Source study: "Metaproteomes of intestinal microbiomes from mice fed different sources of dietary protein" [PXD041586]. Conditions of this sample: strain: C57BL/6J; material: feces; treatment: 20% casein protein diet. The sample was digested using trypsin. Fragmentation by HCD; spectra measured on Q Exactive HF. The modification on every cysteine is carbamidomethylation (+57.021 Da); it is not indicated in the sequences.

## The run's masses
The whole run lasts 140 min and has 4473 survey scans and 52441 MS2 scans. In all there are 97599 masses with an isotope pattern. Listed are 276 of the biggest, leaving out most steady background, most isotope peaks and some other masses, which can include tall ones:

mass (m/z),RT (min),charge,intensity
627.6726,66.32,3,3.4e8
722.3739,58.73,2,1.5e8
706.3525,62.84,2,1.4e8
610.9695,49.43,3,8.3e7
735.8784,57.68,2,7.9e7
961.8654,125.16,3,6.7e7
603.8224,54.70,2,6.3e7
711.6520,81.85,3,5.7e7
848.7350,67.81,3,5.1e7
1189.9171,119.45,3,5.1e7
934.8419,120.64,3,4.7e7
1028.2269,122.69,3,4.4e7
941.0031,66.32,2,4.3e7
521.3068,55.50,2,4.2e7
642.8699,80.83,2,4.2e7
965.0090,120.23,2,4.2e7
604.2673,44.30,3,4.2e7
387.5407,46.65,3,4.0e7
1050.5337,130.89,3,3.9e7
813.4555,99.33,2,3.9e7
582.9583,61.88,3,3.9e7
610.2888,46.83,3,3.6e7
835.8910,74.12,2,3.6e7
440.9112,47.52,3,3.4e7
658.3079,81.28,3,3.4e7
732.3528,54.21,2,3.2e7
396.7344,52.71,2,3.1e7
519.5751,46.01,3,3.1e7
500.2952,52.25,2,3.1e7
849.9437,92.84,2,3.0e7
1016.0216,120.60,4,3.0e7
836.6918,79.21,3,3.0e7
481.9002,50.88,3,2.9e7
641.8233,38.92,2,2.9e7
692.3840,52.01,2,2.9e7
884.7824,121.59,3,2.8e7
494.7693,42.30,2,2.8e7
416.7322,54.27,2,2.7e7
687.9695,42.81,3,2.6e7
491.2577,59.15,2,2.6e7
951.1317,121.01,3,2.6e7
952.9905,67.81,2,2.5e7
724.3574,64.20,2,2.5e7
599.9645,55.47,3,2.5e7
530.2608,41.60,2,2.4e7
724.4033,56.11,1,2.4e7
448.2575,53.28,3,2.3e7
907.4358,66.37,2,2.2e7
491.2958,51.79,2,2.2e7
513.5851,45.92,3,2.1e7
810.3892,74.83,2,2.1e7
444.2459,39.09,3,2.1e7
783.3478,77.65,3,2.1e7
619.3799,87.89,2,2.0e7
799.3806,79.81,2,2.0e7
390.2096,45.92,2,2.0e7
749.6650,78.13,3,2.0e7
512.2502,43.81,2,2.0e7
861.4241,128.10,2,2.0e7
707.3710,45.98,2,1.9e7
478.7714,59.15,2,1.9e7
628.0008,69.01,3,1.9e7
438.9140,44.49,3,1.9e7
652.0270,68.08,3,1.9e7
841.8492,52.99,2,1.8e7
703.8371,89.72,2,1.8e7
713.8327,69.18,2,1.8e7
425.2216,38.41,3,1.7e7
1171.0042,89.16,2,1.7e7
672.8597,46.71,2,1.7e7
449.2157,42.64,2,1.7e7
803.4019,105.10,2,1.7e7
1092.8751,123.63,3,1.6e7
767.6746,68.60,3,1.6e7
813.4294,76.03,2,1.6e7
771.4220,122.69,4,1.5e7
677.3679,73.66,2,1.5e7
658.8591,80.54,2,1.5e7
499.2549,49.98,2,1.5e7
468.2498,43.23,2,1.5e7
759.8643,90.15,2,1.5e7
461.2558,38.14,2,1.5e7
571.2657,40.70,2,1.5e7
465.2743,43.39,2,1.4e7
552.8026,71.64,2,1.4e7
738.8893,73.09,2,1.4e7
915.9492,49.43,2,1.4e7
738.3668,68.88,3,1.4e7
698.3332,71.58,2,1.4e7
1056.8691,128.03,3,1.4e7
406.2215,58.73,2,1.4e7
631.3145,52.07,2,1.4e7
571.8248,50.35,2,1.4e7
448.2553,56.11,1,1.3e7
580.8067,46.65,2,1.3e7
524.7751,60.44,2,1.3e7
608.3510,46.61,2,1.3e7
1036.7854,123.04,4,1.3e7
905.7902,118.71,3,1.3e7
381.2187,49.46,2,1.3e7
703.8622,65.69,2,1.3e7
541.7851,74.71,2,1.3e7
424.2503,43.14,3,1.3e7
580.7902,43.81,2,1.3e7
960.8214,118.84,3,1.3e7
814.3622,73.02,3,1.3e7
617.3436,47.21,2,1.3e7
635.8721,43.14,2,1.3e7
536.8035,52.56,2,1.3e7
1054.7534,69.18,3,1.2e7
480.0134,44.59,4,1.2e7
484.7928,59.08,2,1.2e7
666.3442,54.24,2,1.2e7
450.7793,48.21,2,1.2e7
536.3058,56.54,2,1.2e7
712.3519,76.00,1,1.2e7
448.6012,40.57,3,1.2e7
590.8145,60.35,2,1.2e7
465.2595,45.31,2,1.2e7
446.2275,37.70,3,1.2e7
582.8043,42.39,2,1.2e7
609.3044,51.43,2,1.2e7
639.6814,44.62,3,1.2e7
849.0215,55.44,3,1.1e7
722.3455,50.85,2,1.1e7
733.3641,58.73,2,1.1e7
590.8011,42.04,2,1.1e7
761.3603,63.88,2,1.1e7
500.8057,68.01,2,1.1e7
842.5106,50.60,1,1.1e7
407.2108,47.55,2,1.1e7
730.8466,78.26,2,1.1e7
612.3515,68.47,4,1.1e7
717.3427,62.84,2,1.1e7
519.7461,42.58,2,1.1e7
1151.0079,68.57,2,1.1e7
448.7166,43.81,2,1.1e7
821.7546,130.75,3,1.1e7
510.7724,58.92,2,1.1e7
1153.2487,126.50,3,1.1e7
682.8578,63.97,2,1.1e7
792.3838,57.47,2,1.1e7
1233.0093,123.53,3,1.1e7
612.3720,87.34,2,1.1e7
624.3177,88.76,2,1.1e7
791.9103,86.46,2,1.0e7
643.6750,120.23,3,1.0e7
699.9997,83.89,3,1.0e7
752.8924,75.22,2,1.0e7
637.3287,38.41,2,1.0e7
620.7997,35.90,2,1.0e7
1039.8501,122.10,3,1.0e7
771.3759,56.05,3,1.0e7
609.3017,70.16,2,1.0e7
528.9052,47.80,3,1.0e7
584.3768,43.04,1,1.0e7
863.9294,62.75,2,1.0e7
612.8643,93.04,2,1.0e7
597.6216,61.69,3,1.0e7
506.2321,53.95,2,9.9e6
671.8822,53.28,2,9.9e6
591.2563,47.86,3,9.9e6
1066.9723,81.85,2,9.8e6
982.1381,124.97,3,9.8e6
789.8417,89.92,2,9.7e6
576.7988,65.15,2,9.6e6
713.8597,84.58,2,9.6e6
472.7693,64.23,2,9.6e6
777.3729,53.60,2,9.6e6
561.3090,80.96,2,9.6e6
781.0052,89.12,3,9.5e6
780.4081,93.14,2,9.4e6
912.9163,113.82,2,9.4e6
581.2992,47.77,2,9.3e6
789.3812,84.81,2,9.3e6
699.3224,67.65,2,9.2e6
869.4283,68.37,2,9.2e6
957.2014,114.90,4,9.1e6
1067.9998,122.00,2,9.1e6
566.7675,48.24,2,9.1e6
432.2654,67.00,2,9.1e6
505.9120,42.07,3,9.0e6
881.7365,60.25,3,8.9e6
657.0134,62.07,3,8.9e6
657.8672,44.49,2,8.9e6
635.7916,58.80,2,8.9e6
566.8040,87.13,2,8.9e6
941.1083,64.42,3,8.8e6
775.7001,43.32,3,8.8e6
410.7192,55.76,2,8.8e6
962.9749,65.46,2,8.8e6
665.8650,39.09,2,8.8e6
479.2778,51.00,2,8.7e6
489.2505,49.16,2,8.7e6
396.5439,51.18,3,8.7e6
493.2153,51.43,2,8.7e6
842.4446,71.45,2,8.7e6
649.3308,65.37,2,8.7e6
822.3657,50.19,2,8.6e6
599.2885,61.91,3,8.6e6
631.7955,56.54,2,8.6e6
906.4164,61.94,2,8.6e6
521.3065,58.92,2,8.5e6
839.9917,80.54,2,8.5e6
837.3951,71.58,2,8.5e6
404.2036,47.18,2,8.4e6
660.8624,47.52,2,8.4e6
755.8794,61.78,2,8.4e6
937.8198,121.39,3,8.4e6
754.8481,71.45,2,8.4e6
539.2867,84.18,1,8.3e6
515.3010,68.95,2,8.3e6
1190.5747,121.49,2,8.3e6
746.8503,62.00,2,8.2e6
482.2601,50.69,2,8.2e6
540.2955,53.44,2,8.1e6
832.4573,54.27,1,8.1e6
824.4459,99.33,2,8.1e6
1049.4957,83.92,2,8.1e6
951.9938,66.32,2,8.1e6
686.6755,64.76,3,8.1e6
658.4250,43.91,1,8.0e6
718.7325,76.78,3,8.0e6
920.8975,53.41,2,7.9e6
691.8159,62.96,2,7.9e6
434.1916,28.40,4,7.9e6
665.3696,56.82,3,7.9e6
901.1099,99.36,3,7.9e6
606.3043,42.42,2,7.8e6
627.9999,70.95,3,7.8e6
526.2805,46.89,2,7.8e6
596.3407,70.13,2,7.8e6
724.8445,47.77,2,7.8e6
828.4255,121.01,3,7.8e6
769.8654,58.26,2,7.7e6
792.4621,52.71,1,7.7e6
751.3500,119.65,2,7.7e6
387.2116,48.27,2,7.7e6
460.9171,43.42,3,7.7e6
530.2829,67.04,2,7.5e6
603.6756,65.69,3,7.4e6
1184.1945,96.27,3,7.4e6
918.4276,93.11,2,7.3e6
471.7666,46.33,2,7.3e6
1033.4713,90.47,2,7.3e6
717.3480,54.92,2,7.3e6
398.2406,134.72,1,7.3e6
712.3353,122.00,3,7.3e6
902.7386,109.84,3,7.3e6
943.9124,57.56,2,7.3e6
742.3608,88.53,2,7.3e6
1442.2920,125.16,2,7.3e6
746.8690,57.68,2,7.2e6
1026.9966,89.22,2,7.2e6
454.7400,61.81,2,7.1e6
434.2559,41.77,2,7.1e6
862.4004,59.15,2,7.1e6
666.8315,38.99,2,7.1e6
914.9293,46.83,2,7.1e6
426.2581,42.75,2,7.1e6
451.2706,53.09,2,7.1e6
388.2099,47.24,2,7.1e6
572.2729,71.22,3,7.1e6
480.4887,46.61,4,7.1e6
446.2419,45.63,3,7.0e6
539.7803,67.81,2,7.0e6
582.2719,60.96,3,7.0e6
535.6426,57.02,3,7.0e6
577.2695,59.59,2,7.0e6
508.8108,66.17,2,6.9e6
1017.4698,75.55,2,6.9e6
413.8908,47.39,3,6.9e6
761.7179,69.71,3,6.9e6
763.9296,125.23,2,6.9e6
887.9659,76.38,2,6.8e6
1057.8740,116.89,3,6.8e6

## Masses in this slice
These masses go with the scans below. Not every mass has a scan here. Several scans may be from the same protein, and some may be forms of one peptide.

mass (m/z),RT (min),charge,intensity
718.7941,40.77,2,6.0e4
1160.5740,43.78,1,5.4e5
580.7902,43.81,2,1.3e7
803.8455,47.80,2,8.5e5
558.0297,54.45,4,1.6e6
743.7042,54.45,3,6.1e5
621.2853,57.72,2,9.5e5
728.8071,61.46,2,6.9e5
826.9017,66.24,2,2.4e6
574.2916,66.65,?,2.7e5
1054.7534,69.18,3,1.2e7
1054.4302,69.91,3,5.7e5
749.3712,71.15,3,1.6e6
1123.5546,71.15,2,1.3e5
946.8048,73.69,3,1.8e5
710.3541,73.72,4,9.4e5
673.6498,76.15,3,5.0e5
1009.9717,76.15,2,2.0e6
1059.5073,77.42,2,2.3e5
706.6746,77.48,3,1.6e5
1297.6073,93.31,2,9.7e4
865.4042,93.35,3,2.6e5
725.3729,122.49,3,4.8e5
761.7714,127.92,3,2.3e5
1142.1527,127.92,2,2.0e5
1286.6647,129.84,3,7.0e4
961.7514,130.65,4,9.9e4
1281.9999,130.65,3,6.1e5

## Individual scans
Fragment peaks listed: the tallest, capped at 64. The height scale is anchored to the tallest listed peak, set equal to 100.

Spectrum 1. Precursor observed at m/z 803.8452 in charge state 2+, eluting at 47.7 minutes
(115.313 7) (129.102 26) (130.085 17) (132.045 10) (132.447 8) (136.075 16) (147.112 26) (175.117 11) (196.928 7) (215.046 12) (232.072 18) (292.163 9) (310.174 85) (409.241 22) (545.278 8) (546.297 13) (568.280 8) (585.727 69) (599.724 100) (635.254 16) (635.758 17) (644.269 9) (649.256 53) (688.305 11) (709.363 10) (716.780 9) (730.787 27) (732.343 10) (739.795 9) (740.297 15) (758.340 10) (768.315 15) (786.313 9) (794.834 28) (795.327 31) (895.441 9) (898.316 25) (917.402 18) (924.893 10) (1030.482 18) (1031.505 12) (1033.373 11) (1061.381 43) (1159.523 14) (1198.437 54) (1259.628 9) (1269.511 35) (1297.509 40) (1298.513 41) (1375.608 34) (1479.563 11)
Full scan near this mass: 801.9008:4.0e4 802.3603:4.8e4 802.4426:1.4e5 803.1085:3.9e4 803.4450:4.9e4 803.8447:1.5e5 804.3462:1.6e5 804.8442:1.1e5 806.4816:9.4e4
Top hit: ACSEELGEYHVYK with a sodium ion in place of a proton (+21.982 Da); the site is not settled [90%]
Protein: Pancreatic secretory granule membrane major glycoprotein GP2 (Gp2, Q9D733, Mus musculus)
Matched peaks: y1 +K = 147.112, y2 +Y = 310.174, y3 +V = 409.241, y4 +H = 546.297, y5 +Y = 709.363, y7 +GE(+21.98) = 917.402, y8 +L = 1030.482, y9 +E = 1159.523, y11 +SE = 1375.608, y11^2+ = 688.305, y12^2+ +C = 768.315, b2 +AC = 232.072, b8 = 898.316, b9 +Y = 1061.381, b10 +H = 1198.437, b10^2+ = 599.724, b11 +V = 1297.509, b11^2+ = 649.256, b12^2+ +Y = 730.787, y1-H2O = 129.102, y1-NH3 = 130.085, y2-H2O = 292.163, a11 = 1269.511, parent-H2O^2+ = 794.834, parent-NH3^2+ = 795.327, imm(Y) = 136.075, b11 iso1 = 1298.513

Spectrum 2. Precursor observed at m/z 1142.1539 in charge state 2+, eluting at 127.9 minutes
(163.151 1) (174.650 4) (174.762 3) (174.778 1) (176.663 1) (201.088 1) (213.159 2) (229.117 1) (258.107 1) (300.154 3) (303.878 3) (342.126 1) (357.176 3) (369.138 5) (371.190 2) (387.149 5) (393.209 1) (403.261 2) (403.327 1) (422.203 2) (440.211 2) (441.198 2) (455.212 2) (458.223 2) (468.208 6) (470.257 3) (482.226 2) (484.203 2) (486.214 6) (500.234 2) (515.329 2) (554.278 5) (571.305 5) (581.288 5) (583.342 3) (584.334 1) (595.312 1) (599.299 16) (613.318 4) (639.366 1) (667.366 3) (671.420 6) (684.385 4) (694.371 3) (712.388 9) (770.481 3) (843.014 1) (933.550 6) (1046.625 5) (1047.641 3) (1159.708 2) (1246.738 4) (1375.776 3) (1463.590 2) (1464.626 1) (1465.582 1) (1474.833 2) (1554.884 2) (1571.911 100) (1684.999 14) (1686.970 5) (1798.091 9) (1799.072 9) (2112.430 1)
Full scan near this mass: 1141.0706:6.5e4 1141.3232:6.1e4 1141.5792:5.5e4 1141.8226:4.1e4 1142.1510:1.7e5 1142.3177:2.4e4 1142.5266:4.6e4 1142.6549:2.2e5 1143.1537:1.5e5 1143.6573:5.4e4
Top hit: EGAEVLLPVESILYVGVLLNR [99%]
Protein: Pancreatic secretory granule membrane major glycoprotein GP2 (Gp2, Q9D733, Mus musculus)
Matched peaks: y4 = 515.329, y6 +GV = 671.420, y7 +V = 770.481, y8 +Y = 933.550, y9 +L = 1046.625, y10 +I = 1159.708, y11 +S = 1246.738, y12 +E = 1375.776, y14 +PV = 1571.911, y15 +L = 1684.999, y15^2+ = 843.014, y16 +L = 1798.091, b3 +EGA = 258.107, b4 +E = 387.149, b5 +V = 486.214, b6 +L = 599.299, b7 +L = 712.388, y14-NH3 = 1554.884, b4-H2O = 369.138, b5-H2O = 468.208, b6-H2O = 581.288, b7-H2O = 694.371, a5 = 458.223, a6 = 571.305, a7 = 684.385, int AE = 201.088, int VL = 213.159, int EV = 229.117, int AEV = 300.154, int GAEV = 357.176, int PVESIL = 639.366

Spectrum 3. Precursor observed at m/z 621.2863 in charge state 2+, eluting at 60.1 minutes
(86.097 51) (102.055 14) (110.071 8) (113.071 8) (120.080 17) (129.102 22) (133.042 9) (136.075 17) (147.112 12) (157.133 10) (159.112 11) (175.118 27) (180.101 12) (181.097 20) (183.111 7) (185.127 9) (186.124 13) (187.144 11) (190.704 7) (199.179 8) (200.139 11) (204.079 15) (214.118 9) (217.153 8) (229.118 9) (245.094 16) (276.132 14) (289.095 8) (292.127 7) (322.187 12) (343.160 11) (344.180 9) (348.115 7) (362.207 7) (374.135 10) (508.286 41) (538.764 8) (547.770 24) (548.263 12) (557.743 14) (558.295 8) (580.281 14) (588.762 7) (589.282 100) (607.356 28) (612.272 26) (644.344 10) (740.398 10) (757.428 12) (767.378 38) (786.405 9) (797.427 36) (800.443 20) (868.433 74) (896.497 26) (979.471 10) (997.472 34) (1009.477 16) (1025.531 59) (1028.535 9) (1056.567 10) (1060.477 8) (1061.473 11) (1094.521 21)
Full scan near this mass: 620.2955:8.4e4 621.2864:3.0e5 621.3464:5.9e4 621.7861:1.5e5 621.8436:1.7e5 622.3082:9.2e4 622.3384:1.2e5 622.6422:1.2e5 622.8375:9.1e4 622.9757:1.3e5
Top hit: M(+15.99)PETCVSVFR [99%]
Protein: Pancreatic secretory granule membrane major glycoprotein GP2 (Gp2, Q9D733, Mus musculus)
Matched peaks: y1 +R = 175.118, y2 +F = 322.187, y4 +SV = 508.286, y5 +V = 607.356, y6 +C = 767.378, y7 +T = 868.433, y8 +E = 997.472, y9 +P = 1094.521, y9^2+ = 547.770, b2 +M(+15.99)P = 245.094, b3 +E = 374.135, y8-H2O = 979.471, y9-H2O^2+ = 538.764, b2-CH4SO = 181.097, parent-CH4SO^2+ = 589.282, parent-H2O^2+ = 612.272, imm(E) = 102.055, imm(F) = 120.080, imm(C(cam)) = 133.042

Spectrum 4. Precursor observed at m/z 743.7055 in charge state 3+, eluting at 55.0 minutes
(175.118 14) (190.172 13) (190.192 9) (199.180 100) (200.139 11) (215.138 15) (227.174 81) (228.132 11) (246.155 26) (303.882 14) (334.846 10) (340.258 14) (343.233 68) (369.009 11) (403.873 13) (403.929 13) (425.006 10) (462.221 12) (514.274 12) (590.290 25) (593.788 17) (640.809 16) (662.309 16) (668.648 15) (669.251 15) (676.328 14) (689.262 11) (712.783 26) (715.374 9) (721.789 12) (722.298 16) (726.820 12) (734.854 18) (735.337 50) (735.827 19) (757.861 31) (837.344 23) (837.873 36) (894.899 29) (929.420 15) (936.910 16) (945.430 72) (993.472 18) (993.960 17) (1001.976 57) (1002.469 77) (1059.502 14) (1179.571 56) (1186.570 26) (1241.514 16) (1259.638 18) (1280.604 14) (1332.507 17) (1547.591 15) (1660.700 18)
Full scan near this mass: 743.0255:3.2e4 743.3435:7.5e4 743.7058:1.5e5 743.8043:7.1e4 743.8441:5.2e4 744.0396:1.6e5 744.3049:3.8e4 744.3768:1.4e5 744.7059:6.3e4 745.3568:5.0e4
Top hit: LLLTNCYATPSEDRHDPVK [99%]
Protein: Pancreatic secretory granule membrane major glycoprotein GP2 (Gp2, Q9D733, Mus musculus)
Matched peaks: y3 +PVK = 343.233, y10 = 1179.571, y10^2+ = 590.290, y11 +T = 1280.604, y11^2+ = 640.809, y12^2+ +A = 676.328, y13^2+ +Y = 757.861, y14^2+ +C = 837.873, y15^2+ +N = 894.899, y16^2+ +T = 945.430, y17^2+ +L = 1001.976, b2 +LL = 227.174, b3 +L = 340.258, b6 +TNC = 715.374, y16-NH3^2+ = 936.910, y17-NH3^2+ = 993.472, a2 = 199.180, int LT = 215.138, y17^2+ iso1 = 1002.469

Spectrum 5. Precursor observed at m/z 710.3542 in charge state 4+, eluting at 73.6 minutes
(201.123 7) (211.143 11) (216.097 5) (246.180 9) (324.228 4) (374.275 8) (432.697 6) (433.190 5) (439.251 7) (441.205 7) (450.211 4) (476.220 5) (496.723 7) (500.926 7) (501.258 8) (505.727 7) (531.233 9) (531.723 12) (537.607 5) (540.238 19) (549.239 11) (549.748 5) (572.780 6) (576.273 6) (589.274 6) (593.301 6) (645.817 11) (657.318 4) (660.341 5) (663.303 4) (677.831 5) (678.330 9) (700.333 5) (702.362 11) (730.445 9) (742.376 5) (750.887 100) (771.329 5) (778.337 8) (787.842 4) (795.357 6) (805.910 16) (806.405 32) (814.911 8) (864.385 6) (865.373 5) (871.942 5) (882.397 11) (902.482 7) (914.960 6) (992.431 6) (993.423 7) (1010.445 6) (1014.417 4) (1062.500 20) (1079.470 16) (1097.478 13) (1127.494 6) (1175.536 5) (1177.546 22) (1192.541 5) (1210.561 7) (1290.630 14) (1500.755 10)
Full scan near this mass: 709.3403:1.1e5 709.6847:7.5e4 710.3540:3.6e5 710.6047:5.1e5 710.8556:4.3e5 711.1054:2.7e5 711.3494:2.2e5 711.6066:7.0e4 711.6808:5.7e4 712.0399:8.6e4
Top hit: QDLHVSDSQSLQPLLDCGDNEIKVK [99%]
Protein: Pancreatic secretory granule membrane major glycoprotein GP2 (Gp2, Q9D733, Mus musculus)
Matched peaks: y2 +VK = 246.180, y3 +K = 374.275, y6 +NEI = 730.445, y8 +GD = 902.482, y10 +DC = 1177.546, y10^2+ = 589.274, y11 +L = 1290.630, y11^2+ = 645.817, y12^2+ +L = 702.362, y13 +P = 1500.755, y13^2+ = 750.887, y13^3+ = 500.926, y14^2+ +Q = 814.911, y16^2+ +SL = 914.960, y24^4+ = 678.330, b5 = 593.301, b7 +SD = 795.357, b8 +S = 882.397, b9 +Q = 1010.445, b9^2+ = 505.727, b10 +S = 1097.478, b10^2+ = 549.239, b11 +L = 1210.561, y13-NH3^2+ = 742.376, y14-H2O^2+ = 805.910, y14-NH3^2+ = 806.405, b4-H2O = 476.220, b5-NH3 = 576.273, b6-NH3 = 663.303, b7-NH3 = 778.337, b8-H2O = 864.385, b8-NH3 = 865.373, b8-H2O^2+ = 432.697, b8-NH3^2+ = 433.190, b9-H2O = 992.431, b9-NH3 = 993.423, b9-H2O^2+ = 496.723, b10-H2O = 1079.470, b10-H2O^2+ = 540.238, b11-H2O = 1192.541, a2 = 216.097, int SL = 201.123, int PL = 211.143, int PLL = 324.228, int PLLD = 439.251, y13^3+ iso1 = 501.258

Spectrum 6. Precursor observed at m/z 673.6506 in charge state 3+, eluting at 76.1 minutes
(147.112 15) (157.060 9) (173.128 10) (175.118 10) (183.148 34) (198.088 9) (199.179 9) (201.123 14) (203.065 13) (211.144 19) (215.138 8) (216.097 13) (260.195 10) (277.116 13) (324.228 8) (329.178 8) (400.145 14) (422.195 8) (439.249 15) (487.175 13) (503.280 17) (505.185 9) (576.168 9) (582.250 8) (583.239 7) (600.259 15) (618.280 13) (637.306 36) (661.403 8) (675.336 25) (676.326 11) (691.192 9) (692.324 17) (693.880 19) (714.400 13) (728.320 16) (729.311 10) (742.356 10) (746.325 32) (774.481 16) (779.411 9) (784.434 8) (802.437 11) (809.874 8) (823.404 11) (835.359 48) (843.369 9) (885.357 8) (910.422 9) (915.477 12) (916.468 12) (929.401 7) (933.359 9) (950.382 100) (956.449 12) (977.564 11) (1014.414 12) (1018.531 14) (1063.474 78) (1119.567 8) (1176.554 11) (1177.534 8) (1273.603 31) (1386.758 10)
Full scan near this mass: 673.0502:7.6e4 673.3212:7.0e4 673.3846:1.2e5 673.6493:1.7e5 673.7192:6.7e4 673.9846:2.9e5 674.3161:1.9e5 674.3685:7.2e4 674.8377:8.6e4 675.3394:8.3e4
Top hit: SDSQSLQPLLDCGDNEIK [99%]
Protein: Pancreatic secretory granule membrane major glycoprotein GP2 (Gp2, Q9D733, Mus musculus)
Matched peaks: y1 +K = 147.112, y2 +I = 260.195, y4 +NE = 503.280, y6 +GD = 675.336, y7 +C = 835.359, y8 +D = 950.382, y9 +L = 1063.474, y10 +L = 1176.554, y11 +P = 1273.603, y11^2+ = 637.306, b2 +SD = 203.065, b5 +SQS = 505.185, b7 +LQ = 746.325, b8 +P = 843.369, y8-NH3 = 933.359, y12-H2O^2+ = 692.324, b4-H2O = 400.145, b5-H2O = 487.175, b6-H2O = 600.259, b7-H2O = 728.320, b7-NH3 = 729.311, int SL-CO = 173.128, int PL-CO = 183.148, int SQ-H2O = 198.088, int SL = 201.123, int PL = 211.144, int SQ = 216.097, int PLL = 324.228, int QSL = 329.178

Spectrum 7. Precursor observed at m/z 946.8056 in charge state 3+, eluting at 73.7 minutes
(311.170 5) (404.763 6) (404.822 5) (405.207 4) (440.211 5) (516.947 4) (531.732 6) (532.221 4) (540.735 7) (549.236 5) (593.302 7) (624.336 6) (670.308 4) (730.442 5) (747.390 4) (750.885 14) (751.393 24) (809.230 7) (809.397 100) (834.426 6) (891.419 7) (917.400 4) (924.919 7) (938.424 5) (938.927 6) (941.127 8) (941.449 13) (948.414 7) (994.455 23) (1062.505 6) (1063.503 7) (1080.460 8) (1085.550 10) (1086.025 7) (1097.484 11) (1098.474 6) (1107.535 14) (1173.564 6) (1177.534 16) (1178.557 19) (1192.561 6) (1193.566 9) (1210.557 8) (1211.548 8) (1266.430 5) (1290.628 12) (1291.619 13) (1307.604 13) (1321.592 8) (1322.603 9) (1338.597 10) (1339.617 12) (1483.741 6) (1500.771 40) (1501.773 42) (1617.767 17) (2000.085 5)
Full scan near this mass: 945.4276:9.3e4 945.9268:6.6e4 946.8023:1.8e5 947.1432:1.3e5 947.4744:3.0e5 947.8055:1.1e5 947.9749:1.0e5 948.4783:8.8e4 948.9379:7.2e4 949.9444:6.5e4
Same neutral mass as scan 5, in a different charge state and at about the same time. The peaks in common include scan 5's b10, b10^2+, b11, y6, y10, y11, y13 and y13^2+.
Top hit: QDLHVSDSQSLQPLLDCGDNEIKVK [90%]
Protein: Pancreatic secretory granule membrane major glycoprotein GP2 (Gp2, Q9D733, Mus musculus)
Matched peaks: y6 = 730.442, y9 +CGD = 1062.505, y10 +D = 1177.534, y11 +L = 1290.628, y13 +PL = 1500.771, y13^2+ = 750.885, b5 = 593.302, b10 = 1097.484, b10^2+ = 549.236, b11 +L = 1210.557, b12 +Q = 1338.597, y13-NH3 = 1483.741, b10-NH3 = 1080.460, b10-NH3^2+ = 540.735, b11-H2O = 1192.561, b11-NH3 = 1193.566, b12-NH3 = 1321.592, parent-NH3^3+ = 941.127, y13^2+ iso1 = 751.393, y9 iso1 = 1063.503, b12-NH3 iso1 = 1322.603, y13 iso1 = 1501.773

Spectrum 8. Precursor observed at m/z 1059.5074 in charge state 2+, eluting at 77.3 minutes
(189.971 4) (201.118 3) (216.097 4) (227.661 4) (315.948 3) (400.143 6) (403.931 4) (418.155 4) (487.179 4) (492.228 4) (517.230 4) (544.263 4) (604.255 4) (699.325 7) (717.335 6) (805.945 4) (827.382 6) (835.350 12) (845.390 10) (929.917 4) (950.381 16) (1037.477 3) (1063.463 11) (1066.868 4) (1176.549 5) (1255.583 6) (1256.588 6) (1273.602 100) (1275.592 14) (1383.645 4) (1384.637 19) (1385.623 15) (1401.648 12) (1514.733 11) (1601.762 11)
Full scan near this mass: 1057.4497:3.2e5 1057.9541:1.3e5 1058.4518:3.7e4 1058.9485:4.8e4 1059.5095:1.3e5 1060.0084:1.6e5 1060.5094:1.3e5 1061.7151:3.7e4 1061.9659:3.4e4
Compared with scan 6, the neutral mass is about 99.07 Da heavier. The peaks in common include scan 6's y7, y8, y9, y10 and y11. Shifted by that mass: scan 6's b5 to 604.255 (b6 here), b7 to 845.390 (b8 here).
Top hit: VSDSQSLQPLLDCGDNEIK [90%]
Protein: Pancreatic secretory granule membrane major glycoprotein GP2 (Gp2, Q9D733, Mus musculus)
Matched peaks: y7 = 835.350, y8 +D = 950.381, y9 +L = 1063.463, y10 +L = 1176.549, y11 +P = 1273.602, y12 +Q = 1401.648, y13 +L = 1514.733, y14 +S = 1601.762, b5 = 517.230, b6 +S = 604.255, b7 +L = 717.335, b8 +Q = 845.390, y11-H2O = 1255.583, y11-NH3 = 1256.588, y12-H2O = 1383.645, y12-NH3 = 1384.637, b7-H2O = 699.325, b8-H2O = 827.382, int SQ = 216.097, int SDSQ = 418.155

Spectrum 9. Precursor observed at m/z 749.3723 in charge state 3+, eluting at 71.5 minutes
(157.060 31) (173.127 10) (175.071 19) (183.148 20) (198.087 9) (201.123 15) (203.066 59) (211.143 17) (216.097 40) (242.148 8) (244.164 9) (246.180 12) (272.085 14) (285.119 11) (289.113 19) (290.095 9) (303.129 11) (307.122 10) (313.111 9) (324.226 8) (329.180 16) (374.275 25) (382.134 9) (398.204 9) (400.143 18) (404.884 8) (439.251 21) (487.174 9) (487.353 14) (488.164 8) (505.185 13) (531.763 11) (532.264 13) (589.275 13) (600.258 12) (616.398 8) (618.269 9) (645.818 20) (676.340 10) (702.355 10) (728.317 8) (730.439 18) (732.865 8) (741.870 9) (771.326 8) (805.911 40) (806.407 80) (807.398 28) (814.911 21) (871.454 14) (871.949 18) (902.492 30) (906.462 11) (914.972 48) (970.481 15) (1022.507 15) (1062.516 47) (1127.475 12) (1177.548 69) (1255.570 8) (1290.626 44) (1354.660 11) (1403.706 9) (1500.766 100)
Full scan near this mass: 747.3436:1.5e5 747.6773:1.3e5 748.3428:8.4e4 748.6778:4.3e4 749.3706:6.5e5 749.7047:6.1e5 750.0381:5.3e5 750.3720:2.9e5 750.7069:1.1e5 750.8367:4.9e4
Relative to scan 6, this peptide measures about 227.17 Da heavier. The peaks in common include that scan's b2 and b5. Moved by the same mass: scan 6's y1 to 374.275 (y3 here), y2 to 487.353 (y4 here), y4 to 730.439 (y6 here), y6 to 902.492 (y8 here), y7 to 1062.516 (y9 here).
Top hit: SDSQSLQPLLDCGDNEIKVK [99%]
Protein: Pancreatic secretory granule membrane major glycoprotein GP2 (Gp2, Q9D733, Mus musculus)
Matched peaks: y2 +VK = 246.180, y3 +K = 374.275, y4 +I = 487.353, y5 +E = 616.398, y6 +N = 730.439, y8 +GD = 902.492, y9 +C = 1062.516, y9^2+ = 531.763, y10 +D = 1177.548, y10^2+ = 589.275, y11 +L = 1290.626, y11^2+ = 645.818, y12 +L = 1403.706, y12^2+ = 702.355, y13 +P = 1500.766, y14^2+ +Q = 814.911, y15^2+ +L = 871.454, y16^2+ +S = 914.972, y18^2+ +SQ = 1022.507, b2 +SD = 203.066, b3 +S = 290.095, b5 +QS = 505.185, b6 +L = 618.269, y13-H2O^2+ = 741.870, y14-H2O^2+ = 805.911, y14-NH3^2+ = 806.407, y16-NH3^2+ = 906.462, y17-NH3^2+ = 970.481, b3-H2O = 272.085, b4-H2O = 400.143, b5-H2O = 487.174, b5-NH3 = 488.164, b6-H2O = 600.258, b7-H2O = 728.317, a2 = 175.071, int SL-CO = 173.127, int PL-CO = 183.148, int SQ-H2O = 198.087, int SL = 201.123, int PL = 211.143, int SQ = 216.097, int LQ = 242.148, int SQS-H2O = 285.119, int SQS = 303.129, int PLL = 324.226, int QSL = 329.180, int PLLD = 439.251, y9^2+ iso1 = 532.264, y15^2+ iso1 = 871.949

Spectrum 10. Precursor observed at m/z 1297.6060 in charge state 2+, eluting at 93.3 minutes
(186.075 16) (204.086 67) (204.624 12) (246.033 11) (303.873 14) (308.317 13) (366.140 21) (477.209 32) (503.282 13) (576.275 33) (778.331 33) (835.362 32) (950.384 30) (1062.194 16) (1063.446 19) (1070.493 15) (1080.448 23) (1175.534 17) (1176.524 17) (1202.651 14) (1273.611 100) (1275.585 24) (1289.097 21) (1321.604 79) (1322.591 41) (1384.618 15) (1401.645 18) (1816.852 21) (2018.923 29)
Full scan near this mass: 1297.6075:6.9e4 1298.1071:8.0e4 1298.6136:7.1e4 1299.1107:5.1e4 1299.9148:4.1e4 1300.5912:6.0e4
Relative to scan 8, this peptide measures about 476.20 Da heavier. Recurring here: scan 8's y7, y8, y11 and y12. Moved by the same mass: that scan's b6 to 1080.448 (b10 here), b8 to 1321.604 (b12 here).
Top hit: (-17.03)-QDLHVSDSQSLQPLLDCGDNEIK [90%]
Protein: Pancreatic secretory granule membrane major glycoprotein GP2 (Gp2, Q9D733, Mus musculus)
Matched peaks: y4 = 503.282, y7 +CGD = 835.362, y8 +D = 950.384, y11 +PLL = 1273.611, y12 +Q = 1401.645, y16 = 1816.852, y18 +SD = 2018.923, b4 = 477.209, b5 +V = 576.275, b7 +SD = 778.331, b10 +SQS = 1080.448, b12 +LQ = 1321.604, y12-NH3 = 1384.618, b10-NH3 = 1063.446, b11-H2O = 1175.534, b11-NH3 = 1176.524, parent-NH3^2+ = 1289.097

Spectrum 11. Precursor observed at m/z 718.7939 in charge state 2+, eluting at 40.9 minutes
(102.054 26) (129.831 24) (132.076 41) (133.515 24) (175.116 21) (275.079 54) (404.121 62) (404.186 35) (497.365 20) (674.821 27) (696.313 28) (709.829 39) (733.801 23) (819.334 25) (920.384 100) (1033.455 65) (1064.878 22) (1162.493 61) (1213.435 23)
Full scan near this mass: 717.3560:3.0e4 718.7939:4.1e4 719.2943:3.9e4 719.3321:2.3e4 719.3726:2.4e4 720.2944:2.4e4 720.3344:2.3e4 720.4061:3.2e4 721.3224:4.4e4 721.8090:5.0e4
Top hit: NCEITCRPEEE [90%]
Protein: Pancreatic secretory granule membrane major glycoprotein GP2 (Gp2, Q9D733, Mus musculus)
Matched peaks: y6 = 819.334, y7 +T = 920.384, y8 +I = 1033.455, y9 +E = 1162.493, b2 +NC = 275.079, b3 +E = 404.121, imm(E) = 102.054

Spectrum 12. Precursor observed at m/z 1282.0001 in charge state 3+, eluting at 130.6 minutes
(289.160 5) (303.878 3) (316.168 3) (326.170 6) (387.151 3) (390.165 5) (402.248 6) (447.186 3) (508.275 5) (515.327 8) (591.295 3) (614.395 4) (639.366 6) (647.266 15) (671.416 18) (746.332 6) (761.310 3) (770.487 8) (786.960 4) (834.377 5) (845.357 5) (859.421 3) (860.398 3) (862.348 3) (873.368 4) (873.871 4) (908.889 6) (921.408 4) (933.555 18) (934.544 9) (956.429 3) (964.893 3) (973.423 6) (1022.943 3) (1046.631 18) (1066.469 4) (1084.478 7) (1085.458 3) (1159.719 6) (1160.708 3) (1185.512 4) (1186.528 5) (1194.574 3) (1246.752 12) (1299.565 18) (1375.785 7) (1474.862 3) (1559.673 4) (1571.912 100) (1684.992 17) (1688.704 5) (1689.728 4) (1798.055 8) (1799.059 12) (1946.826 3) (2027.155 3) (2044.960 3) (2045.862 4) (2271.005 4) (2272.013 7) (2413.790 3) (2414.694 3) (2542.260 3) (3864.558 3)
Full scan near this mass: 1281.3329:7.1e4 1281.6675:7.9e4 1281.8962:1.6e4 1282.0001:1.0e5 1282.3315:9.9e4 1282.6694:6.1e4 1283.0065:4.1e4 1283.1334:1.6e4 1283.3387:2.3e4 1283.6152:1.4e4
Top hit: MALFQDQSYTNPYEGAEVLLPVESILYVGVLLNR picked at isotope +2 [99%]
Protein: Pancreatic secretory granule membrane major glycoprotein GP2 (Gp2, Q9D733, Mus musculus)
Matched peaks: y2 +NR = 289.160, y3 +L = 402.248, y4 +L = 515.327, y5 +V = 614.395, y6 +G = 671.416, y7 +V = 770.487, y8 +Y = 933.555, y9 +L = 1046.631, y10 +I = 1159.719, y11 +S = 1246.752, y12 +E = 1375.785, y13 +V = 1474.862, y14 +P = 1571.912, y15 +L = 1684.992, y16 +L = 1798.055, b3 +MAL = 316.168, b5 +FQ = 591.295, b7 +DQ = 834.377, b8 +S = 921.408, b9 +Y = 1084.478, b10 +T = 1185.512, b11 +N = 1299.565, b13 +PY = 1559.673, b14 +E = 1688.704, b9-H2O = 1066.469, int PVE = 326.170, int EGAE = 387.151, int PYE = 390.165, int PYEG = 447.186, int PVESIL = 639.366, int PYEGAE = 647.266, y16 iso1 = 1799.059

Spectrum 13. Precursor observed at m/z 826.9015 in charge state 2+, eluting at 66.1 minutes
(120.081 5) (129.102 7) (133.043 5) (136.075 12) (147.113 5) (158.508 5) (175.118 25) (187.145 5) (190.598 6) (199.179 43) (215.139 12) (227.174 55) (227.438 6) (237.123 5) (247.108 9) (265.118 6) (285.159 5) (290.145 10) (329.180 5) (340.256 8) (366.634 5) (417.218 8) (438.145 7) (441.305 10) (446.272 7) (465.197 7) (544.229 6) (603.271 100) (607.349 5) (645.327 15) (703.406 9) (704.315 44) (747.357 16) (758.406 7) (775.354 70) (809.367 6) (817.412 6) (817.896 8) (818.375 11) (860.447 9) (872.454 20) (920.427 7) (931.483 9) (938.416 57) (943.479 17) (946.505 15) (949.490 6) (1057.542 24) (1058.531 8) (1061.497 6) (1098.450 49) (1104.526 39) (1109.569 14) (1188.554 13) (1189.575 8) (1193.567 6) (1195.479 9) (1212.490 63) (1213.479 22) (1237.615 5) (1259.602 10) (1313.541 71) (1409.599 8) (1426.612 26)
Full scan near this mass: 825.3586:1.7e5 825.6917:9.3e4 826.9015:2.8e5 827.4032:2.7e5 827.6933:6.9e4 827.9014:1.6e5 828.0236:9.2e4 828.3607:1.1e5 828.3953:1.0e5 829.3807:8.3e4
Against scan 4, this peptide measures about 576.31 Da lighter. Shared peaks include that scan's b2 and b3. Moved by the same mass: scan 4's y10 to 603.271 (y5 here).
Top hit: LLLTNCYATPSEDR [99%]
Protein: Pancreatic secretory granule membrane major glycoprotein GP2 (Gp2, Q9D733, Mus musculus)
Matched peaks: y1 +R = 175.118, y2 +D = 290.145, y5 +PSE = 603.271, y6 +T = 704.315, y7 +A = 775.354, y8 +Y = 938.416, y9 +C = 1098.450, y10 +N = 1212.490, y11 +T = 1313.541, y12 +L = 1426.612, b2 +LL = 227.174, b3 +L = 340.256, b4 +T = 441.305, y12-NH3 = 1409.599, a2 = 199.179, parent-H2O^2+ = 817.896, parent-NH3^2+ = 818.375, int LT-CO = 187.145, int LT = 215.139, int LTN = 329.180, int NCY = 438.145, imm(C(cam)) = 133.043, imm(Y) = 136.075

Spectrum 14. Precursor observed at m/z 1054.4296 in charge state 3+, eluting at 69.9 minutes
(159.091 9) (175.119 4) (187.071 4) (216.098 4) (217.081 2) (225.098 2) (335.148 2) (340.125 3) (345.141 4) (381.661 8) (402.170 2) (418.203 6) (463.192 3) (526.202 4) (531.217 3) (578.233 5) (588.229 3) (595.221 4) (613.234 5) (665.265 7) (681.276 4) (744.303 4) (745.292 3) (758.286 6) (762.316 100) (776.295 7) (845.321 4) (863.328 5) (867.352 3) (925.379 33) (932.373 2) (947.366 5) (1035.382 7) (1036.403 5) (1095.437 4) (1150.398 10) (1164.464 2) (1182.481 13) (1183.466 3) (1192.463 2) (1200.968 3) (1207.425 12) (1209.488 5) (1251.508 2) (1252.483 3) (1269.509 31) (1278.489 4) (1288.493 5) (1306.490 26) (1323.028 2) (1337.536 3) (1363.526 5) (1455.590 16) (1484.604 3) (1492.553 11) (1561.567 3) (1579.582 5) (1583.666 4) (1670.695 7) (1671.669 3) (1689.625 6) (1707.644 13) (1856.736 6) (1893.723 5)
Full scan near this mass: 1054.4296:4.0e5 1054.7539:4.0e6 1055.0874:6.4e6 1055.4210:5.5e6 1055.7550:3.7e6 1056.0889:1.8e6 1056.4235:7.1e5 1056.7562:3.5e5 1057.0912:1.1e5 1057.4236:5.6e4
Top hit: NCEITCRPEEECVFQNNNWSCVCR [90%]
Protein: Pancreatic secretory granule membrane major glycoprotein GP2 (Gp2, Q9D733, Mus musculus)
Matched peaks: y1 +R = 175.119, y2 +C = 335.148, y5 +SCV = 681.276, y6 +W = 867.352, y8 +NN = 1095.437, y9 +N = 1209.488, y10 +Q = 1337.536, y11 +F = 1484.604, y12 +V = 1583.666, y20^2+ = 1323.028, y9-NH3 = 1192.463, b12-NH3 = 1561.567, imm(W) = 159.091

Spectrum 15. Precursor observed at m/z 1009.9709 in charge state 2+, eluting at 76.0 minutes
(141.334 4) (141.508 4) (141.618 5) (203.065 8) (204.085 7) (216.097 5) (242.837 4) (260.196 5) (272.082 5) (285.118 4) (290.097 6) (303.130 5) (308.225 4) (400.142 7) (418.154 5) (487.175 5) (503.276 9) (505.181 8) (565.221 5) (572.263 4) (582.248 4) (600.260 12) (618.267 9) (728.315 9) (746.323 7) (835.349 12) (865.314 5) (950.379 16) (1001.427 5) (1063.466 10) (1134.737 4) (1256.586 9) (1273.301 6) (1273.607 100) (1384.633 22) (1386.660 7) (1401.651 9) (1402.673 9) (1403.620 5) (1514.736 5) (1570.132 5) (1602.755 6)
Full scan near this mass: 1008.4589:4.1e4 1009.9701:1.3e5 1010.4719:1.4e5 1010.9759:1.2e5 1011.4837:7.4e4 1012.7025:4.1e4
Same neutral mass as scan 6, in a different charge state and at about the same time. Recurring here: scan 6's b5, b7, y2, y4, y7, y8, y9 and y11.
Top hit: SDSQSLQPLLDCGDNEIK [99%]
Protein: Pancreatic secretory granule membrane major glycoprotein GP2 (Gp2, Q9D733, Mus musculus)
Matched peaks: y2 +IK = 260.196, y4 +NE = 503.276, y7 +CGD = 835.349, y8 +D = 950.379, y9 +L = 1063.466, y11 +PL = 1273.607, y13 +LQ = 1514.736, b2 +SD = 203.065, b3 +S = 290.097, b4 +Q = 418.154, b5 +S = 505.181, b6 +L = 618.267, b7 +Q = 746.323, b13 = 1401.651, y11-NH3 = 1256.586, y12-NH3 = 1384.633, b3-H2O = 272.082, b4-H2O = 400.142, b5-H2O = 487.175, b6-H2O = 600.260, b7-H2O = 728.315, int SQ = 216.097

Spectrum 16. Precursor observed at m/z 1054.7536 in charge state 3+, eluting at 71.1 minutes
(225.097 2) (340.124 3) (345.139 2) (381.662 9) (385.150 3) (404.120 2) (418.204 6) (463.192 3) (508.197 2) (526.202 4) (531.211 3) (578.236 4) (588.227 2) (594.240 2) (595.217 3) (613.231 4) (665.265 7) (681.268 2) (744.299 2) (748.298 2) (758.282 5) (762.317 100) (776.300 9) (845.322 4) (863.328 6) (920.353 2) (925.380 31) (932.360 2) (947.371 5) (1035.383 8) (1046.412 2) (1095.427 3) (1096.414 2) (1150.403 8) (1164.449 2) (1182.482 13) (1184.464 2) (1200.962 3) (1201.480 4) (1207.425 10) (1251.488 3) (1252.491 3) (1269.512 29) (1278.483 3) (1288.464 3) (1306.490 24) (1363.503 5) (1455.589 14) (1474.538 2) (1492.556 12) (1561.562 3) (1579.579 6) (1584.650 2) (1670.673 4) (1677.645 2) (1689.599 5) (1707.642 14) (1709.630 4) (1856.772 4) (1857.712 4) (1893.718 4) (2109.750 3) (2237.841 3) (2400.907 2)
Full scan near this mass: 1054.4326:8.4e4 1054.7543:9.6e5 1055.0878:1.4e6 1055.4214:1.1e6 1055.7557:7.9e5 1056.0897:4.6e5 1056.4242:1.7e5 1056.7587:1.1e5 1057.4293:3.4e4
Top hit: NCEITCRPEEECVFQNN(+0.98)NWSCVCR [25%]; else NCEITCRPEEECVFQN(+0.98)NNWSCVCR [25%]; else NCEITCRPEEECVFQNNN(+0.98)WSCVCR [20%]; else NCEITCRPEEECVFQ(+0.98)NNNWSCVCR [5%]
Too few site-determining ions to place the modification firmly.
Protein: Pancreatic secretory granule membrane major glycoprotein GP2 (Gp2, Q9D733, Mus musculus), if the peptide is right
Matched peaks (best match): y4 = 594.240, y5 +S = 681.268, y8 +N(+0.98)NW = 1096.414, y12 = 1584.650, b3 +NCE = 404.120, b13 = 1677.645, y18-NH3^2+ = 1184.464, b12-NH3 = 1561.562

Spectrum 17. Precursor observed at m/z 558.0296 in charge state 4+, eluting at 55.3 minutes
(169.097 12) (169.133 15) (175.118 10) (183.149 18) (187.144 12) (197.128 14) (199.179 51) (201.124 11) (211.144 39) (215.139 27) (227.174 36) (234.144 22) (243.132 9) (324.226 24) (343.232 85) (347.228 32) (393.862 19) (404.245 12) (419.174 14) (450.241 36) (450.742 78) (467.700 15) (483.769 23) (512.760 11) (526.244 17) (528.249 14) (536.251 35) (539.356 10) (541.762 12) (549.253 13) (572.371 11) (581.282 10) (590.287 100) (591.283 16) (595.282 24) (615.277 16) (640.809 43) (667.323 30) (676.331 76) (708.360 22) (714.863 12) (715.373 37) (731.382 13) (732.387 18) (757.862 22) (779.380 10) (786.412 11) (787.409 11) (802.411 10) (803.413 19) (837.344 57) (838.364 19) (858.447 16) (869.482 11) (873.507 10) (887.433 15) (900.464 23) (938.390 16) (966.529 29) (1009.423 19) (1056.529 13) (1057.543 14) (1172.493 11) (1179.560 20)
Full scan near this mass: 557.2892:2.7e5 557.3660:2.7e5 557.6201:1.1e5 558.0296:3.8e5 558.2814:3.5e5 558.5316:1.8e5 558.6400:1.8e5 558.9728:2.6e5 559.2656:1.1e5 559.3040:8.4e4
The same neutral mass as scan 4, in a different charge state and at about the same time. Shared peaks include scan 4's b2, b6, y3, y10, y10^2+, y11^2+, y12^2+ and y13^2+.
Top hit: LLLTNCYATPSEDRHDPVK [90%]
Protein: Pancreatic secretory granule membrane major glycoprotein GP2 (Gp2, Q9D733, Mus musculus)
Matched peaks: y3 +PVK = 343.232, y9^2+ = 541.762, y10 +P = 1179.560, y10^2+ = 590.287, y10^3+ = 393.862, y11^2+ +T = 640.809, y12^2+ +A = 676.331, y13^2+ +Y = 757.862, b2 +LL = 227.174, b6 = 715.373, b15^3+ = 591.283, y10-H2O^2+ = 581.282, y12-H2O^2+ = 667.323, a2 = 199.179

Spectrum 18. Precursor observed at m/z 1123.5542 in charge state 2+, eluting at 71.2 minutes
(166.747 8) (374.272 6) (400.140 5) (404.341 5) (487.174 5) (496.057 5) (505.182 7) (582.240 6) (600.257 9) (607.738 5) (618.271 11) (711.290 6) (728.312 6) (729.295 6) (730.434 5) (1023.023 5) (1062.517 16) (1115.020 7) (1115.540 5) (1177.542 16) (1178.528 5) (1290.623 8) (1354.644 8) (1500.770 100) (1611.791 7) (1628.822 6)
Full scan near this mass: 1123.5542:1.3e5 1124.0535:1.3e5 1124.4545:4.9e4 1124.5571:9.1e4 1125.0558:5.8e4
The same neutral mass as scan 9, in a different charge state and at about the same time. Shared peaks include scan 9's b5, b6, y3, y6, y9, y10, y11 and y13.
Top hit: SDSQSLQPLLDCGDNEIKVK [90%]
Protein: Pancreatic secretory granule membrane major glycoprotein GP2 (Gp2, Q9D733, Mus musculus)
Matched peaks: y3 +KVK = 374.272, y6 +NEI = 730.434, y9 +CGD = 1062.517, y10 +D = 1177.542, y11 +L = 1290.623, y13 +PL = 1500.770, y14 +Q = 1628.822, b5 = 505.182, b6 +L = 618.271, y14-NH3 = 1611.791, b4-H2O = 400.140, b5-H2O = 487.174, b6-H2O = 600.257, b7-H2O = 728.312, b7-NH3 = 729.295, parent-NH3^2+ = 1115.020

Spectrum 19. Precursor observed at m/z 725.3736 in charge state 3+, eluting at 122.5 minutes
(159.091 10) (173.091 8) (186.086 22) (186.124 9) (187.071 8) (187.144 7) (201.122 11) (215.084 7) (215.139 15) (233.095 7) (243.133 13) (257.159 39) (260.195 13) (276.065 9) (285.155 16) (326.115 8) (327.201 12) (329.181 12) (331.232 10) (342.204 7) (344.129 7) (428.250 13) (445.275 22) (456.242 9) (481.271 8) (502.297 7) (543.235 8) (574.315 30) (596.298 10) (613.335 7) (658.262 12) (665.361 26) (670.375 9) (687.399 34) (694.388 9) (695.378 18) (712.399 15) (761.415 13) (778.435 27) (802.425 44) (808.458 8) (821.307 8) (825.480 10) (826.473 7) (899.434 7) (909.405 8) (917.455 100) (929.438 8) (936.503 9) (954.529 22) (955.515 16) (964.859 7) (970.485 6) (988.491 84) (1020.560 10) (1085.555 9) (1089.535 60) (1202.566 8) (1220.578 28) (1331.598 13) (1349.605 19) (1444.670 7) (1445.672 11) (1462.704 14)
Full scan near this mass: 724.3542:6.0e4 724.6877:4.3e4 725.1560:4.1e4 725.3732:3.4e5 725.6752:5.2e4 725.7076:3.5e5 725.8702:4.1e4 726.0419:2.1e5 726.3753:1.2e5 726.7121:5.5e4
Top hit: GAGVTLNVLEMTADDLENALK [99%]
Protein: UDP-glucuronosyltransferase 1A7 (Ugt1a7, Q6ZQM8, Mus musculus) (or a close relative)
Matched peaks: y2 +LK = 260.195, y3 +A = 331.232, y4 +N = 445.275, y5 +E = 574.315, y6 +L = 687.399, y7 +D = 802.425, y8 +D = 917.455, y9 +A = 988.491, y10 +T = 1089.535, y11 +M = 1220.578, y12 +E = 1349.605, y13 +L = 1462.704, b3 +GAG = 186.086, b4 +V = 285.155, b7 +TLN = 613.335, b8 +V = 712.399, b9 +L = 825.480, b10 +E = 954.529, b11 +M = 1085.555, y4-NH3 = 428.250, y6-NH3 = 670.375, y8-H2O = 899.434, y9-H2O = 970.485, y11-H2O = 1202.566, y12-H2O = 1331.598, y13-NH3 = 1445.672, b6-H2O = 481.271, b7-NH3 = 596.298, b8-H2O = 694.388, b8-NH3 = 695.378, b9-NH3 = 808.458, b10-H2O = 936.503, a4 = 257.159, int TA = 173.091, int AD = 187.071, int TL-CO = 187.144, int VT = 201.122, int MT-H2O = 215.084, int TL = 215.139, int MT = 233.095, int LE = 243.133, int LNV = 327.201, int TLN = 329.181, int NVLE = 456.242

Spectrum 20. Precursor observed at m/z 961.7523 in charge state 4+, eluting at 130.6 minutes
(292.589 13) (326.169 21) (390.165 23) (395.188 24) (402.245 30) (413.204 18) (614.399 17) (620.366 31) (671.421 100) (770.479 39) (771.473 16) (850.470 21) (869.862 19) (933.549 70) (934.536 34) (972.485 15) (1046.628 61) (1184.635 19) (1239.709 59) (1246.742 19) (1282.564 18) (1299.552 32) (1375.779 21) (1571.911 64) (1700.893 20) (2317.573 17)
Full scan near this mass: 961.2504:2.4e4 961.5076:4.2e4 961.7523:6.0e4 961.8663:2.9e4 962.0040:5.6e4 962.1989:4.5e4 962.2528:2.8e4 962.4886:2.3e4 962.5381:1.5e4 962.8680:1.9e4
Top hit: MALFQDQSYTNPYEGAEVLLPVESILYVGVLLNR picked at isotope +2 [90%]
Protein: Pancreatic secretory granule membrane major glycoprotein GP2 (Gp2, Q9D733, Mus musculus)
Matched peaks: y3 +LNR = 402.245, y5 +VL = 614.399, y6 +G = 671.421, y7 +V = 770.479, y8 +Y = 933.549, y9 +L = 1046.628, y11 +SI = 1246.742, y12 +E = 1375.779, y14 +PV = 1571.911, b11 = 1299.552, b11-NH3 = 1282.564, int PVE = 326.169, int PYE = 390.165, int PVES = 413.204

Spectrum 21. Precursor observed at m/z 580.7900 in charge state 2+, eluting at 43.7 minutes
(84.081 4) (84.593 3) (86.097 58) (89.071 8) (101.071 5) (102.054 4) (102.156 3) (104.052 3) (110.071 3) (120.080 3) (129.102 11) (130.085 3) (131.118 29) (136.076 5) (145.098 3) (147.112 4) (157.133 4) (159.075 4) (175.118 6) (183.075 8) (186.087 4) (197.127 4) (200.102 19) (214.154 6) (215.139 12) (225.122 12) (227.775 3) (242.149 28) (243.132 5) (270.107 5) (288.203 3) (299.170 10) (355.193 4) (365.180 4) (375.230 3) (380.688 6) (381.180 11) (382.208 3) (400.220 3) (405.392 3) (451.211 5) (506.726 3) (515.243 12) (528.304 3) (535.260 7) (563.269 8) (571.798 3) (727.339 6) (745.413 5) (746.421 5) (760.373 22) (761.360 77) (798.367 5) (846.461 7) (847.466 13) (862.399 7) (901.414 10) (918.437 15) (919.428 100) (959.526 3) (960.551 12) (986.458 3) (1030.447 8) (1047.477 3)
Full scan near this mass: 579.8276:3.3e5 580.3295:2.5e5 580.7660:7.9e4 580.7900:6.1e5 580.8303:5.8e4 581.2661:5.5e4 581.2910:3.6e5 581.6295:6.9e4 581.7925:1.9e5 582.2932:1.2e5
Top hit: LQGTPECSLR [99%]
Protein: Pancreatic secretory granule membrane major glycoprotein GP2 (Gp2, Q9D733, Mus musculus)
Matched peaks: y1 +R = 175.118, y2 +L = 288.203, y3 +S = 375.230, y4 +C = 535.260, y6 +PE = 761.360, y6^2+ = 381.180, y7 +T = 862.399, y8 +G = 919.428, y9 +Q = 1047.477, b2 +LQ = 242.149, b3 +G = 299.170, b4 +T = 400.220, b9 = 986.458, y8-H2O = 901.414, y8-H2O^2+ = 451.211, y9-NH3 = 1030.447, y9-H2O^2+ = 515.243, b2-NH3 = 225.122, b4-H2O = 382.208, a2 = 214.154, int GT = 159.075, int QG = 186.087, imm(L/I) = 86.097, imm(Q) = 101.071, imm(E) = 102.054

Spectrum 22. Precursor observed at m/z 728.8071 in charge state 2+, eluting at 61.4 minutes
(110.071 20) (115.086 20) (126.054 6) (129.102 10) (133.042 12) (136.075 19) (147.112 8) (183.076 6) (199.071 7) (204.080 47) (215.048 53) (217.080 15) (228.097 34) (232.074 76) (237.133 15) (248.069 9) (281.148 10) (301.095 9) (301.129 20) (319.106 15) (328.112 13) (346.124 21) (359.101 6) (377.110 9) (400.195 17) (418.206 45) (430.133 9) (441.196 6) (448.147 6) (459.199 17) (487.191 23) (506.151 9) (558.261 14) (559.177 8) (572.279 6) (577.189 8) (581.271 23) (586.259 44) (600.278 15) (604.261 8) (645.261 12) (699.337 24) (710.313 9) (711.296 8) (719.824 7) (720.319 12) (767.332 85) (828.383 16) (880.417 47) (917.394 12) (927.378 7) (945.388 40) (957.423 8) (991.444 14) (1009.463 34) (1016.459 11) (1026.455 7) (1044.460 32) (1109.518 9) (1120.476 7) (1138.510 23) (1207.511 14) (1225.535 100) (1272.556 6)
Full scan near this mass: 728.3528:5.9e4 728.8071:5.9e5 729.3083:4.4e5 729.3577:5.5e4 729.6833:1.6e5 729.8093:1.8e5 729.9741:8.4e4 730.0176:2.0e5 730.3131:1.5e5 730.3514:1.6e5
Relative to scan 1, this peptide measures about 150.08 Da lighter. The peaks in common include scan 1's b2. Shifted by that mass: scan 1's y7 to 767.332 (y6 here), y8 to 880.417 (y7 here), y9 to 1009.463 (y8 here), y11 to 1225.535 (y10 here).
Top hit: ACSEELGEYHVY [99%]
Protein: Pancreatic secretory granule membrane major glycoprotein GP2 (Gp2, Q9D733, Mus musculus)
Matched peaks: y2 +VY = 281.148, y3 +H = 418.206, y4 +Y = 581.271, y5 +E = 710.313, y6 +G = 767.332, y7 +L = 880.417, y8 +E = 1009.463, y9 +E = 1138.510, y10 +S = 1225.535, b2 +AC = 232.074, b3 +S = 319.106, b4 +E = 448.147, b5 +E = 577.189, y3-H2O = 400.195, y8-H2O = 991.444, y10-H2O = 1207.511, y10-H2O^2+ = 604.261, b3-H2O = 301.095, b4-H2O = 430.133, b5-H2O = 559.177, a2 = 204.080, int SE-H2O = 199.071, int SE = 217.080, int HV = 237.133, int CS = 248.069, int YH = 301.129, int SEE-H2O = 328.112, int SEE = 346.124, int CSE-H2O = 359.101, int CSE = 377.110, int GEYH = 487.191, int CSEE = 506.151, imm(H) = 110.071, imm(C(cam)) = 133.042, imm(Y) = 136.075

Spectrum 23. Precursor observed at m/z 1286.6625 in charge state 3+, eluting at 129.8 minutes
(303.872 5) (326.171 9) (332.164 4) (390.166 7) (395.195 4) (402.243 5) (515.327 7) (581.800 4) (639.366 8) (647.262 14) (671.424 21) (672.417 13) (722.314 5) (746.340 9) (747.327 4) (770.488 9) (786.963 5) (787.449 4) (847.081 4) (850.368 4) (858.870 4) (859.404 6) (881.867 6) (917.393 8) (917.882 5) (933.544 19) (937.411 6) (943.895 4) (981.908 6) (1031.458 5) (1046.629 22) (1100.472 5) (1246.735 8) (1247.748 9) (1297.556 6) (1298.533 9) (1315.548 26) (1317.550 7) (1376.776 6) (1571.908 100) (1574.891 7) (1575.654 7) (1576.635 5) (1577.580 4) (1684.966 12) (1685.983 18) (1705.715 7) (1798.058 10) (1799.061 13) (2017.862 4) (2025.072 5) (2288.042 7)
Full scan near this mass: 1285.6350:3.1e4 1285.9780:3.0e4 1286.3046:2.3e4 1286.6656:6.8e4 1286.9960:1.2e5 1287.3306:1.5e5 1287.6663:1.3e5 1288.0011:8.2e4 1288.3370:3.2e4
Relative to scan 2, this peptide measures about 1574.67 Da heavier. Recurring here: that scan's y6, y7, y8, y9, y11, y14, y15 and y16.
Top hit: M(+15.99)ALFQDQSYTNPYEGAEVLLPVESILYVGVLLNR [99%]
Protein: Pancreatic secretory granule membrane major glycoprotein GP2 (Gp2, Q9D733, Mus musculus)
Matched peaks: y3 +LNR = 402.243, y4 +L = 515.327, y6 +GV = 671.424, y7 +V = 770.488, y8 +Y = 933.544, y9 +L = 1046.629, y11 +SI = 1246.735, y14 +PVE = 1571.908, y15 +L = 1684.966, y16 +L = 1798.058, b3 +M(+15.99)AL = 332.164, b6 +FQD = 722.314, b7 +Q = 850.368, b8 +S = 937.411, b9 +Y = 1100.472, b11 +TN = 1315.548, b13 +PY = 1575.654, b11-H2O = 1297.556, b11-NH3 = 1298.533, int PVE = 326.171, int PYE = 390.166, int PVESIL = 639.366, int PYEGAE = 647.262, y11 iso1 = 1247.748, y15 iso1 = 1685.983, y16 iso1 = 1799.061

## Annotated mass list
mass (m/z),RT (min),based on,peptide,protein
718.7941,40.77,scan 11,NCEITCRPEEE,Gp2
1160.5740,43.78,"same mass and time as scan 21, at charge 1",LQGTPECSLR,Gp2
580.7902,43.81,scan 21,LQGTPECSLR,Gp2
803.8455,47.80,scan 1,"ACSEELGEYHVYK, carrying a sodium ion in place of a proton (+21.982 Da) at an undetermined site",Gp2
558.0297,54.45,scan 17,LLLTNCYATPSEDRHDPVK,Gp2
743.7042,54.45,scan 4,LLLTNCYATPSEDRHDPVK,Gp2
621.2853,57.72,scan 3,M(+15.99)PETCVSVFR,Gp2
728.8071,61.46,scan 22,ACSEELGEYHVY,Gp2
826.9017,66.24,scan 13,LLLTNCYATPSEDR,Gp2
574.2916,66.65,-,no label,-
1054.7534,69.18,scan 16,NCEITCRPEEECVFQNN(+0.98)NWSCVCR (only a guess),"Gp2, if the peptide is right"
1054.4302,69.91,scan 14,NCEITCRPEEECVFQNNNWSCVCR,Gp2
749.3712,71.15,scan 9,SDSQSLQPLLDCGDNEIKVK,Gp2
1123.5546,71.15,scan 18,SDSQSLQPLLDCGDNEIKVK,Gp2
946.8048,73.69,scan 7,QDLHVSDSQSLQPLLDCGDNEIKVK,Gp2
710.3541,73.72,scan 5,QDLHVSDSQSLQPLLDCGDNEIKVK,Gp2
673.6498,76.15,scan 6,SDSQSLQPLLDCGDNEIK,Gp2
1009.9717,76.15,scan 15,SDSQSLQPLLDCGDNEIK,Gp2
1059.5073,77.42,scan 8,VSDSQSLQPLLDCGDNEIK,Gp2
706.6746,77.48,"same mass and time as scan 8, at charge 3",VSDSQSLQPLLDCGDNEIK,Gp2
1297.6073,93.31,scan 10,(-17.03)-QDLHVSDSQSLQPLLDCGDNEIK,Gp2
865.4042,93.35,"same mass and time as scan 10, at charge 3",(-17.03)-QDLHVSDSQSLQPLLDCGDNEIK,Gp2
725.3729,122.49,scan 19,GAGVTLNVLEMTADDLENALK,Ugt1a7 (or a close relative)
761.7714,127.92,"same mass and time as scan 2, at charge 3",EGAEVLLPVESILYVGVLLNR,Gp2
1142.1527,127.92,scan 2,EGAEVLLPVESILYVGVLLNR,Gp2
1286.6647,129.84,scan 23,M(+15.99)ALFQDQSYTNPYEGAEVLLPVESILYVGVLLNR,Gp2
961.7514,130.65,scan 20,MALFQDQSYTNPYEGAEVLLPVESILYVGVLLNR picked at isotope +2,Gp2
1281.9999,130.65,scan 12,MALFQDQSYTNPYEGAEVLLPVESILYVGVLLNR picked at isotope +2,Gp2

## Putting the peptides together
- Scans 1, 2, 3, 4, 5, 6, 7, 8, 9, 10, 11, 12, 13, 14, 15, 17, 18, 20, 21, 22 and 23: 15 peptides of Pancreatic secretory granule membrane major glycoprotein GP2 (Gp2, Q9D733, Mus musculus). These scans cover residues 97-106, 150-172, 183-231, 349-382 and 390-408 of its 531 residues. Scan 16 may belong here too.